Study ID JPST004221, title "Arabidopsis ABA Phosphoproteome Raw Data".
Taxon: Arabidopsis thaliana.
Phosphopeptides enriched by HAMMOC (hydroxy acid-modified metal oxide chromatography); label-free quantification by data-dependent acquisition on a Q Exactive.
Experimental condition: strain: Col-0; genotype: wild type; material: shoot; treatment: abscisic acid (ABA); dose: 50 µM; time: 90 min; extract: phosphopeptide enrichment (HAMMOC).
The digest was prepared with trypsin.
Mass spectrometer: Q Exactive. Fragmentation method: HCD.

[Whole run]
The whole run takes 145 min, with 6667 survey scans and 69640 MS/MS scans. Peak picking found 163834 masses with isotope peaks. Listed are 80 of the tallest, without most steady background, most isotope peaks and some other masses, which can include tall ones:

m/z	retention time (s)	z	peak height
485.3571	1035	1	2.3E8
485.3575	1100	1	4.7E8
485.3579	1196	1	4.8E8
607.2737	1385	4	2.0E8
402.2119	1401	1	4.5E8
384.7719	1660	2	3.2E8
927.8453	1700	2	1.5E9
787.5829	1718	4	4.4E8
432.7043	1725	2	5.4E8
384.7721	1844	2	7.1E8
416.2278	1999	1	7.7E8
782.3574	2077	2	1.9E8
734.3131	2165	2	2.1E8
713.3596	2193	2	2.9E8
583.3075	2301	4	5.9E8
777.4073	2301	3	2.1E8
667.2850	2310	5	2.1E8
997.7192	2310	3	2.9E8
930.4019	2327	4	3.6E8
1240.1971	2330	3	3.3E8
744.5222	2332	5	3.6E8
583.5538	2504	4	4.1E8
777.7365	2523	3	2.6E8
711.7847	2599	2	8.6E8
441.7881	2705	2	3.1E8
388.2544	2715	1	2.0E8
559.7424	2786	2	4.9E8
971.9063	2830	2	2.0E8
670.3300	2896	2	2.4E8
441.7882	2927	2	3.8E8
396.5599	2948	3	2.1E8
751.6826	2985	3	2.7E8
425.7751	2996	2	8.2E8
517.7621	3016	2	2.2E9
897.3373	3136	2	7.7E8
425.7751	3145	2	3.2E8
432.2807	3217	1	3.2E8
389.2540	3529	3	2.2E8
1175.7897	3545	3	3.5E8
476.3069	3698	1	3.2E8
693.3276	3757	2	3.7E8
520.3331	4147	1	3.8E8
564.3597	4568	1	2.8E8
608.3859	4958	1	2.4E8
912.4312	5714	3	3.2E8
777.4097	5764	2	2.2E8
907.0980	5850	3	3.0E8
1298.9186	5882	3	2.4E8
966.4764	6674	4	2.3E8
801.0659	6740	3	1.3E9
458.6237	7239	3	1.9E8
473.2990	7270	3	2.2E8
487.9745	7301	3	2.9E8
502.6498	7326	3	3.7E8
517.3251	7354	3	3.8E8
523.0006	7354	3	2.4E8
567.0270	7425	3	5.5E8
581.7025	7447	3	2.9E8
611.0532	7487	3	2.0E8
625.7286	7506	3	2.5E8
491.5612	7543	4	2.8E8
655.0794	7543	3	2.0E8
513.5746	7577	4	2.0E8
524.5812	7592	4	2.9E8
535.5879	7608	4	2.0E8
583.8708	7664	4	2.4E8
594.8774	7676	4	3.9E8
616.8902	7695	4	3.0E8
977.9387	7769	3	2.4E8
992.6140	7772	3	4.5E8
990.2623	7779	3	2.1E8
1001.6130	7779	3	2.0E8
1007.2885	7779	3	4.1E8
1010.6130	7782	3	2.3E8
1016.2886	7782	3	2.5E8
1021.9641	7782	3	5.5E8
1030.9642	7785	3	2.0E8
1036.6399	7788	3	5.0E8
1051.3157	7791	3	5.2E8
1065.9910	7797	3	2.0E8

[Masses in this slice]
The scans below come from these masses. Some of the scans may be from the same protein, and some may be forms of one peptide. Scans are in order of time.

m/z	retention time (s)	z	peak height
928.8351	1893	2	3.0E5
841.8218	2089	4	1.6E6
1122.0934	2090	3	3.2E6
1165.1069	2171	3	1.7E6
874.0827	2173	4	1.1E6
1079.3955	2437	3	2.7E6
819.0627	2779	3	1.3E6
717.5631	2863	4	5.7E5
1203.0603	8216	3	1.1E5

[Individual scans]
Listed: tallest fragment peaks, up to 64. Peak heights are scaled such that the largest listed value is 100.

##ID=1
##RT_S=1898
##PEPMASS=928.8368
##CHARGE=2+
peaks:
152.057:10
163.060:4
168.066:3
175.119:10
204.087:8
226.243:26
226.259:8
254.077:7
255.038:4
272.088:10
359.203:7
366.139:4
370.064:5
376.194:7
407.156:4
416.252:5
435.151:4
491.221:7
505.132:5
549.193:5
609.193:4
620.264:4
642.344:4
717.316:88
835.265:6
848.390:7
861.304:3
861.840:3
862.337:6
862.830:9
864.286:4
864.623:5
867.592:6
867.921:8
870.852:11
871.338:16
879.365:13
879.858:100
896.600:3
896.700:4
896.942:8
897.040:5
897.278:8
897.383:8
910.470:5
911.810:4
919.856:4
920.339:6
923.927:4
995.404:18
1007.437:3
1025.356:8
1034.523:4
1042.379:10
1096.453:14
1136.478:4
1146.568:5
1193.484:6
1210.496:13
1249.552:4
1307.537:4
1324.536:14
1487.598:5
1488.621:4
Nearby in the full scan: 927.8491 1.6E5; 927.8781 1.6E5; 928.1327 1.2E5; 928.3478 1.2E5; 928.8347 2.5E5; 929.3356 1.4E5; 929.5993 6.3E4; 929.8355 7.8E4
Ranking:
1. SS(+79.97)DYNNTDYPEDNSR (0.50)
2. S(+79.97)SDYNNTDYPEDNSR (0.45)
Protein: Zinc finger CCCH domain-containing protein 38 (At3g18640, Q9LIH5)
Fragment ions (first sequence):
175.119 → y1
255.038 → b2
272.088 → b3-H3PO4
370.064 → b3
376.194 → y3
435.151 → b4-H3PO4
491.221 → y4
549.193 → b5-H3PO4
620.264 → y5
717.316 → y6
995.404 → y8
1042.379 → b9-H3PO4
1096.453 → y9
1210.496 → y10
1324.536 → y11
1487.598 → y12

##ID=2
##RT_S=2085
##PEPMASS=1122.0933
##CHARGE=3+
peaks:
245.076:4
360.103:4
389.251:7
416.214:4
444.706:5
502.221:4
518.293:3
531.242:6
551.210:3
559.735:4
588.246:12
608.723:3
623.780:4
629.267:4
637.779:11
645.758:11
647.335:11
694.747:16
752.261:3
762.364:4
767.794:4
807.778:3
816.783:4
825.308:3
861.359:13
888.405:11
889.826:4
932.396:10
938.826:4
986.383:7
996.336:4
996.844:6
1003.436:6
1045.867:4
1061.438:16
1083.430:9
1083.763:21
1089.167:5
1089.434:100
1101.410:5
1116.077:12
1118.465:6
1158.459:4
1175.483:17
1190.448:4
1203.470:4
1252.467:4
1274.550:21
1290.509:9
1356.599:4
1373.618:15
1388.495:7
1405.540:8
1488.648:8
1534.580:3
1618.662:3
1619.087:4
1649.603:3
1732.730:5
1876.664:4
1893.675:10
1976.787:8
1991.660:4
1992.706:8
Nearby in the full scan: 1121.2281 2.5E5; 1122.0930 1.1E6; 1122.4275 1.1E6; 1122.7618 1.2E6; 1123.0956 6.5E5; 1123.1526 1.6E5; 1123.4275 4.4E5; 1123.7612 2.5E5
Ranking:
1. KTGEDTNDAENVVDEDEDGDDDGS(+79.97)DEENKK (0.99)
Protein: Zinc finger CCCH domain-containing protein 38 (At3g18640, Q9LIH5)
Fragment ions:
245.076 → int. ED
360.103 → int. DED
389.251 → y3
416.214 → b4
444.706 → y8-H3PO4^2
502.221 → y9-H3PO4^2
518.293 → y4
531.242 → b5
551.210 → y9^2
559.735 → y10-H3PO4^2
588.246 → b11^2
608.723 → y10^2
629.267 → b12-NH3^2
637.779 → b12^2
645.758 → y12-H3PO4^2
647.335 → y5
694.747 → y12^2
752.261 → y13^2
762.364 → y6
767.794 → y14-H3PO4^2
807.778 → y14-H2O^2
816.783 → y14^2
825.308 → y15-H3PO4^2
861.359 → b8
888.405 → y8-H3PO4
889.826 → y16-H3PO4^2
932.396 → b9
938.826 → y16^2
986.383 → y8
996.336 → y17^2
996.844 → y17^2 13C
1003.436 → y9-H3PO4
1045.867 → y18^2
1061.438 → b10
1089.434 → parent-H3PO4^3
1101.410 → y9
1118.465 → y10-H3PO4
1158.459 → b11-NH3
1175.483 → b11
1203.470 → y22-H3PO4^2
1252.467 → y22^2
1274.550 → b12
1290.509 → y12-H3PO4
1356.599 → b13-NH3
1373.618 → b13
1388.495 → y12
1405.540 → y13-H3PO4
1488.648 → b14
1534.580 → y14-H3PO4
1649.603 → y15-H3PO4
1732.730 → b16
1893.675 → y17-H3PO4
1976.787 → b18
1991.660 → y17

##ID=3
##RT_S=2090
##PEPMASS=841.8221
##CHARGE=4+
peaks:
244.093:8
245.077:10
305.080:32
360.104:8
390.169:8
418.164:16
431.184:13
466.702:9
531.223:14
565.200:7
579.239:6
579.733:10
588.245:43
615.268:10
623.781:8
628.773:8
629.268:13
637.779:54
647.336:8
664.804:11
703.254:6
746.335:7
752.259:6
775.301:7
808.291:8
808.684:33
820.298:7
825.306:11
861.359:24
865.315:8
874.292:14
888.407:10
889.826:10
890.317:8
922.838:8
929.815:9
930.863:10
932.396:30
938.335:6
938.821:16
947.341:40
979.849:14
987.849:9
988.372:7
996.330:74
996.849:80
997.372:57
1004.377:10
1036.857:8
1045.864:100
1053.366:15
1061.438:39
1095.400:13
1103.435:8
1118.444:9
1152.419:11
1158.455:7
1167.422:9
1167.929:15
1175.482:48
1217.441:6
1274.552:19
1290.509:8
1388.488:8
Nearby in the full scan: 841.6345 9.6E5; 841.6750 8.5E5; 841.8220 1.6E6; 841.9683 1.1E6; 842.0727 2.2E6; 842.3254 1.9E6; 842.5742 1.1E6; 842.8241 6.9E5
Same neutral mass as scan 2, in a different charge state and at about the same time. Shared peaks include that scan's b12, b12^2, y5, y12, y13^2, y16^2, y17^2 and y18^2.
Ranking:
1. KTGEDTNDAENVVDEDEDGDDDGS(+79.97)DEENKK (0.90)
Protein: Zinc finger CCCH domain-containing protein 38 (At3g18640, Q9LIH5)
Fragment ions:
244.093 → int. EN
245.077 → int. ED
360.104 → int. DED
431.184 → b8^2
466.702 → b9^2
531.223 → b10^2
579.239 → b11-H2O^2
579.733 → b11-NH3^2
588.245 → b11^2
615.268 → b6-NH3
628.773 → b12-H2O^2
629.268 → b12-NH3^2
637.779 → b12^2
647.336 → y5
746.335 → b7
752.259 → y13^2
825.306 → y15-H3PO4^2
861.359 → b8
874.292 → y15^2
888.407 → y8-H3PO4
889.826 → y16-H3PO4^2
929.815 → y16-H2O^2
932.396 → b9
938.821 → y16^2
947.341 → y17-H3PO4^2
996.330 → y17^2
1036.857 → y18-H2O^2
1045.864 → y18^2
1061.438 → b10
1095.400 → y19^2
1103.435 → y20-H3PO4^2
1152.419 → y20^2
1158.455 → b11-NH3
1175.482 → b11
1274.552 → b12
1290.509 → y12-H3PO4
1388.488 → y12

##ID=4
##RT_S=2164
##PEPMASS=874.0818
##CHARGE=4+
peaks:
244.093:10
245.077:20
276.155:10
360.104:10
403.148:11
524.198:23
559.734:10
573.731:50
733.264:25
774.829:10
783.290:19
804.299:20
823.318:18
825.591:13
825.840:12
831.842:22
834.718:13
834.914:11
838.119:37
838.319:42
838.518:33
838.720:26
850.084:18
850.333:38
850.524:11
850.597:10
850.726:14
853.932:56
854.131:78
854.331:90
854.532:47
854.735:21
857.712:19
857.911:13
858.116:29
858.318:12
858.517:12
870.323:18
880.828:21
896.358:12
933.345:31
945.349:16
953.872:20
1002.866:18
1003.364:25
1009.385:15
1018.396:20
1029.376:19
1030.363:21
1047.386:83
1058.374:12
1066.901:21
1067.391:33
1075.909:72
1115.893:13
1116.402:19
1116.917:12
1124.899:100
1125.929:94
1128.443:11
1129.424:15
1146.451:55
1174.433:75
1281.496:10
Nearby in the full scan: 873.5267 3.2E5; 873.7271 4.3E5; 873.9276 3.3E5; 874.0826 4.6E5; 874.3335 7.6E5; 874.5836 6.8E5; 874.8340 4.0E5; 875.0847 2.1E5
Ranking:
1. TGEDTNDAENVVDEDEDGDDDGS(+79.97)DEENKKEK (0.90)
Protein: Zinc finger CCCH domain-containing protein 38 (At3g18640, Q9LIH5)
Fragment ions:
244.093 → int. EN
245.077 → int. ED
276.155 → y2
360.104 → int. DED
403.148 → b4
733.264 → b7
783.290 → y20^3
804.299 → b8
823.318 → y14^2
831.842 → y15-H3PO4^2
854.331 → y22^3
880.828 → y15^2
896.358 → y16-H3PO4^2
933.345 → b9
945.349 → y16^2
953.872 → y17-H3PO4^2
1002.866 → y17^2
1003.364 → y17^2 13C
1018.396 → y18-H3PO4^2
1029.376 → b10-H2O
1030.363 → b10-NH3
1047.386 → b10
1058.374 → y18-H2O^2
1067.391 → y18^2
1075.909 → y19-H3PO4^2
1115.893 → y19-H2O^2
1116.402 → b30^3
1124.899 → y19^2
1128.443 → b11-H2O
1129.424 → b11-NH3
1146.451 → b11
1174.433 → y20^2

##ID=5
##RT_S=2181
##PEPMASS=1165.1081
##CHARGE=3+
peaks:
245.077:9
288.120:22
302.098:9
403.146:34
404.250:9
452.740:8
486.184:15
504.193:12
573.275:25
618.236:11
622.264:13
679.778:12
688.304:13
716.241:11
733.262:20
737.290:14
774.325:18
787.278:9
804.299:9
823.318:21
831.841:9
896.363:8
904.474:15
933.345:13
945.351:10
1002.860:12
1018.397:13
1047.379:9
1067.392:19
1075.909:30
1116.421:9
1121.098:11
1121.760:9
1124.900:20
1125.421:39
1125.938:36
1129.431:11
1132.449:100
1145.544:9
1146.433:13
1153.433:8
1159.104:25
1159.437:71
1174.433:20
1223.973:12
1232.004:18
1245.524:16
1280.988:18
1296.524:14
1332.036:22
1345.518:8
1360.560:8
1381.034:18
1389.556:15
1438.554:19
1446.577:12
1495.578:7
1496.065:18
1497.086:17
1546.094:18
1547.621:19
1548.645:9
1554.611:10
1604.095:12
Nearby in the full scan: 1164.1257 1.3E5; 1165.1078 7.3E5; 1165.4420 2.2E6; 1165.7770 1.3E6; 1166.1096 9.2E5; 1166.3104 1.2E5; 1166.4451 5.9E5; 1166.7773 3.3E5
The same neutral mass as scan 4, in a different charge state and at about the same time. The peaks in common include scan 4's b9, b10, y14^2, y16^2, y17^2, y18^2, y19^2 and y20^2.
Ranking:
1. TGEDTNDAENVVDEDEDGDDDGS(+79.97)DEENKKEK (0.99)
Protein: Zinc finger CCCH domain-containing protein 38 (At3g18640, Q9LIH5)
Fragment ions:
245.077 → int. ED
288.120 → b3
302.098 → int. GED
403.146 → b4
404.250 → y3
452.740 → y7^2
486.184 → b5-H2O
504.193 → b5
573.275 → y10-H3PO4^2
618.236 → b6
622.264 → y10^2
679.778 → y11^2
688.304 → y12-H3PO4^2
716.241 → b7-NH3
733.262 → b7
737.290 → y12^2
774.325 → y14-H3PO4^2
787.278 → b8-NH3
804.299 → b8
823.318 → y14^2
831.841 → y15-H3PO4^2
896.363 → y16-H3PO4^2
904.474 → y7
933.345 → b9
945.351 → y16^2
1002.860 → y17^2
1018.397 → y18-H3PO4^2
1047.379 → b10
1067.392 → y18^2
1075.909 → y19-H3PO4^2
1124.900 → y19^2
1129.431 → b11-NH3
1132.449 → parent-H3PO4^3
1145.544 → y10-H3PO4
1159.104 → parent-H2O^3
1159.437 → parent-NH3^3
1174.433 → y20^2
1223.973 → y21^2
1232.004 → y22-H3PO4^2
1245.524 → b12
1280.988 → y22^2
1296.524 → y23-H3PO4^2
1332.036 → y24-H3PO4^2
1345.518 → y23^2
1360.560 → b13
1381.034 → y24^2
1389.556 → y25-H3PO4^2
1438.554 → y25^2
1446.577 → y26-H3PO4^2
1495.578 → y26^2
1497.086 → y27-H3PO4^2
1546.094 → y27^2
1554.611 → y28-H3PO4^2

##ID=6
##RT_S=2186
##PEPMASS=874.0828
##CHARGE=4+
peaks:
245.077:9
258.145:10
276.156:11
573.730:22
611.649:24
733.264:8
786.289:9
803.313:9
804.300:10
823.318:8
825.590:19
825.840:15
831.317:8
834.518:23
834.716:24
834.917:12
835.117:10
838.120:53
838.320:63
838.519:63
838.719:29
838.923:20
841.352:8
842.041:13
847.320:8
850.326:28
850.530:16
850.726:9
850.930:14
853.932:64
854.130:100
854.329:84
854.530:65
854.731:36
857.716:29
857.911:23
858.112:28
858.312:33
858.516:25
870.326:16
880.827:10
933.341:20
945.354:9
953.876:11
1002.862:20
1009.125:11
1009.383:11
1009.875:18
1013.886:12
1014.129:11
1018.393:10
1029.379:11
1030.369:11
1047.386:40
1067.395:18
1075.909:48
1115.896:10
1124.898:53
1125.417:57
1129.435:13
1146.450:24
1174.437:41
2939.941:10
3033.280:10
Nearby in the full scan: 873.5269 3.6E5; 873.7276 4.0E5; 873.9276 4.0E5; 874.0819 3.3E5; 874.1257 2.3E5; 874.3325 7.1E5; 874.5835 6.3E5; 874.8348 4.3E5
Same neutral mass as scan 5, at another charge and at about the same time. Shared peaks include scan 5's b9, b10, y14^2, y16^2, y17^2, y18^2, y19^2 and y20^2.
Ranking:
1. TGEDTNDAENVVDEDEDGDDDGS(+79.97)DEENKKEK (0.90)
Protein: Zinc finger CCCH domain-containing protein 38 (At3g18640, Q9LIH5)
Fragment ions:
258.145 → y2-H2O
276.156 → y2
733.264 → b7
786.289 → b8-H2O
804.300 → b8
823.318 → y14^2
854.329 → y22^3
880.827 → y15^2
933.341 → b9
945.354 → y16^2
953.876 → y17-H3PO4^2
1002.862 → y17^2
1018.393 → y18-H3PO4^2
1029.379 → b10-H2O
1030.369 → b10-NH3
1047.386 → b10
1067.395 → y18^2
1075.909 → y19-H3PO4^2
1115.896 → y19-H2O^2
1124.898 → y19^2
1129.435 → b11-NH3
1146.450 → b11
1174.437 → y20^2

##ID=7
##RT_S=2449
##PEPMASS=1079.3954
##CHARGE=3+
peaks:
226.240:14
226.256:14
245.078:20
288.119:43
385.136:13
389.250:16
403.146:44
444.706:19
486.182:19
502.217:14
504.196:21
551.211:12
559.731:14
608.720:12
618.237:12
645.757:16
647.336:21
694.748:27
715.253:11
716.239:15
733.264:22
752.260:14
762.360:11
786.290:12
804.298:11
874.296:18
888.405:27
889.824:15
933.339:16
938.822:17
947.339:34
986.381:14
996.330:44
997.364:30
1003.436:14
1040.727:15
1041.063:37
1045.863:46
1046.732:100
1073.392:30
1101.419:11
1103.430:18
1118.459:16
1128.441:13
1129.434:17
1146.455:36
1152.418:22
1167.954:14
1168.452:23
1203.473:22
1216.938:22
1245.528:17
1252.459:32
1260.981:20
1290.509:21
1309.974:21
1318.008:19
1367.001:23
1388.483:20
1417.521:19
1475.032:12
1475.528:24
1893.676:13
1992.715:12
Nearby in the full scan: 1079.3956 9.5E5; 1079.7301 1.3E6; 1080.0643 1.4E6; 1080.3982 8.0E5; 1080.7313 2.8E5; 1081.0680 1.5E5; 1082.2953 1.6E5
Relative to scan 2, the neutral mass is about 128.09 Da lighter. Recurring here: that scan's y10^2, y12, y12^2, y13^2, y16^2, y17^2, y18^2 and y22^2. Moved by the same mass: that scan's b4 to 288.119 (b3 here), b5 to 403.146 (b4 here), b8 to 733.264 (b7 here), b9 to 804.298 (b8 here), b10 to 933.339 (b9 here).
Ranking:
1. TGEDTNDAENVVDEDEDGDDDGS(+79.97)DEENKK (0.99)
Protein: Zinc finger CCCH domain-containing protein 38 (At3g18640, Q9LIH5)
Fragment ions:
245.078 → int. ED
288.119 → b3
385.136 → b4-H2O
389.250 → y3
403.146 → b4
444.706 → y8-H3PO4^2
486.182 → b5-H2O
502.217 → y9-H3PO4^2
504.196 → b5
551.211 → y9^2
559.731 → y10-H3PO4^2
608.720 → y10^2
618.237 → b6
645.757 → y12-H3PO4^2
647.336 → y5
694.748 → y12^2
715.253 → b7-H2O
716.239 → b7-NH3
733.264 → b7
752.260 → y13^2
762.360 → y6
786.290 → b8-H2O
804.298 → b8
874.296 → y15^2
888.405 → y8-H3PO4
889.824 → y16-H3PO4^2
933.339 → b9
938.822 → y16^2
947.339 → y17-H3PO4^2
986.381 → y8
996.330 → y17^2
1003.436 → y9-H3PO4
1045.863 → y18^2
1046.732 → parent-H3PO4^3
1073.392 → parent-H2O^3
1101.419 → y9
1103.430 → y20-H3PO4^2
1118.459 → y10-H3PO4
1128.441 → b11-H2O
1129.434 → b11-NH3
1146.455 → b11
1152.418 → y20^2
1167.954 → y21-H3PO4^2
1168.452 → y21-H3PO4^2 13C
1203.473 → y22-H3PO4^2
1216.938 → y21^2
1245.528 → b12
1252.459 → y22^2
1260.981 → y23-H3PO4^2
1290.509 → y12-H3PO4
1309.974 → y23^2
1318.008 → y24-H3PO4^2
1367.001 → y24^2
1388.483 → y12
1417.521 → y25^2
1475.032 → y26^2
1475.528 → y26^2 13C
1893.676 → y17-H3PO4

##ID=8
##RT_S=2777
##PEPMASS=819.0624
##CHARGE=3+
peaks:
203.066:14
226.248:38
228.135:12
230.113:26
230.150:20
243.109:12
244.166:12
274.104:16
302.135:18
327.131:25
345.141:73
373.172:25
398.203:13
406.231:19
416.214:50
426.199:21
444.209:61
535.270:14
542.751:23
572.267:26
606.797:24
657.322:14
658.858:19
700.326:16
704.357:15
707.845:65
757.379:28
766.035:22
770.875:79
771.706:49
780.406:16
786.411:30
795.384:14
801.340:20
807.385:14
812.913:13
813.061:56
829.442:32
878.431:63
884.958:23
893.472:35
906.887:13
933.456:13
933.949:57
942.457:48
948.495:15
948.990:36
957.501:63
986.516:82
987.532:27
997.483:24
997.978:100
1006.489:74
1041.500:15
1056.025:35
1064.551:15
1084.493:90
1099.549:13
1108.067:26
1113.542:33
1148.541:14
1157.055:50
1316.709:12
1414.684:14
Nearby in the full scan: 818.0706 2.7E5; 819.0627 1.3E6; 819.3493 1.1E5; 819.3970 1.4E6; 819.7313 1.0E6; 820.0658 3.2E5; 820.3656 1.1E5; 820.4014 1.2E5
Ranking:
1. AASDVQQNQVTTKPSVS(+79.97)VESTAK (0.95)
Protein: Protein HIRA (HIRA, Q9LXN4)
Fragment ions:
203.066 → int. SD
228.135 → int. VQ
230.113 → b3
230.150 → int. TK
243.109 → int. QN
274.104 → int. ASD
302.135 → int. SDV
327.131 → b4-H2O
345.141 → b4
373.172 → int. ASDV
406.231 → y4
416.214 → a5
426.199 → b5-H2O
444.209 → b5
535.270 → y5
542.751 → y10^2
572.267 → b6
606.797 → y11^2
657.322 → y12^2
658.858 → y13-H3PO4^2
700.326 → b7
707.845 → y13^2
757.379 → y14^2
771.706 → y21^3
786.411 → parent-H3PO4^3
795.384 → y22^3
801.340 → y7
813.061 → parent-H2O^3
829.442 → y16-H3PO4^2
878.431 → y16^2
893.472 → y17-H3PO4^2
933.456 → y17-H2O^2
933.949 → y17-NH3^2
942.457 → y17^2
957.501 → y18-H3PO4^2
986.516 → y10-H3PO4
997.483 → y18-H2O^2
997.978 → y18-NH3^2
1006.489 → y18^2
1041.500 → b10
1056.025 → y19^2
1064.551 → y20-H3PO4^2
1084.493 → y10
1108.067 → y21-H3PO4^2
1113.542 → y20^2
1148.541 → y21-NH3^2
1157.055 → y21^2
1316.709 → y13-H3PO4
1414.684 → y13

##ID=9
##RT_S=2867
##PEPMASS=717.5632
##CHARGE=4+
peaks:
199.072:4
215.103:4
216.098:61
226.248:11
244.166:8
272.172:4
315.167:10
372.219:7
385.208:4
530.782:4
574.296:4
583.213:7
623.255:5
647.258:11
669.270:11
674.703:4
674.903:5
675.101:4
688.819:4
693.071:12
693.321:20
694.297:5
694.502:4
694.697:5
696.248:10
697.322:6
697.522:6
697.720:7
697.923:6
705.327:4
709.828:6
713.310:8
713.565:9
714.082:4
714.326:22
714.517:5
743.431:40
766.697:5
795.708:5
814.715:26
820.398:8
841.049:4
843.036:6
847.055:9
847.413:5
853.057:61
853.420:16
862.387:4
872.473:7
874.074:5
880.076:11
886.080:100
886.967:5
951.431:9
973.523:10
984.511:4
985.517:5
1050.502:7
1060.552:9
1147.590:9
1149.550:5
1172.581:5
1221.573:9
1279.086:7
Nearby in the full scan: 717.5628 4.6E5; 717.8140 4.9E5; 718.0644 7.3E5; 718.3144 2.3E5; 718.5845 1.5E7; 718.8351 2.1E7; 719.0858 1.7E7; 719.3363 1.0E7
Ranking:
1. KSEIC(+57.02)VDDTELHEKEEENVDGS(+79.97)PK (0.45)
2. none of these (0.55)
Protein: Histone-lysine N-methyltransferase, H3 lysine-9 specific SUVH4 (SUVH4, Q8GZB6), if the peptide is right
Fragment ions:
244.166 → y2
583.213 → y5
693.071 → parent-H3PO4^4
693.321 → parent-H3PO4^4 13C
705.327 → b12-H2O^2
713.310 → parent-NH3^4
713.565 → parent-NH3^4 13C
714.326 → b12^2

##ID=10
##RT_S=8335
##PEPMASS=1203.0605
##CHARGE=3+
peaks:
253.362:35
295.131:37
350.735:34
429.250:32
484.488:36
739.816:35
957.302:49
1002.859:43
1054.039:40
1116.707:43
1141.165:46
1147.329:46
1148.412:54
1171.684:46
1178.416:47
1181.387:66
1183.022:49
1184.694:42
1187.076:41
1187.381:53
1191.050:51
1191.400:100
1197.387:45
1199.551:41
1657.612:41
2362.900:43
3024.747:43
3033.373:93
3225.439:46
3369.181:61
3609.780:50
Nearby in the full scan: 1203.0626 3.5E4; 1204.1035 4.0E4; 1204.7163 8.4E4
Ranking: unknown

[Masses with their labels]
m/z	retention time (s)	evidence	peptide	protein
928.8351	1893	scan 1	SS(+79.97)DYNNTDYPEDNSR (site uncertain)	At3g18640
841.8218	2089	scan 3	KTGEDTNDAENVVDEDEDGDDDGS(+79.97)DEENKK	At3g18640
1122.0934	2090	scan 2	KTGEDTNDAENVVDEDEDGDDDGS(+79.97)DEENKK	At3g18640
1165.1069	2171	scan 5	TGEDTNDAENVVDEDEDGDDDGS(+79.97)DEENKKEK	At3g18640
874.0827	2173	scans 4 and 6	TGEDTNDAENVVDEDEDGDDDGS(+79.97)DEENKKEK	At3g18640
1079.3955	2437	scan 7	TGEDTNDAENVVDEDEDGDDDGS(+79.97)DEENKK	At3g18640
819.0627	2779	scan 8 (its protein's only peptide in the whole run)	AASDVQQNQVTTKPSVS(+79.97)VESTAK	HIRA (rests on one peptide)
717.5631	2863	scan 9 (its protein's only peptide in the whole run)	KSEIC(+57.02)VDDTELHEKEEENVDGS(+79.97)PK (only a guess)	SUVH4, if the peptide is right (rests on one peptide)
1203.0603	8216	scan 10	no label	-

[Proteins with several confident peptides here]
- Scans 1, 2, 3, 4, 5, 6 and 7: 4 peptides of Zinc finger CCCH domain-containing protein 38 (At3g18640, Q9LIH5). These scans cover residues 172-186 and 559-590 of its 676 residues.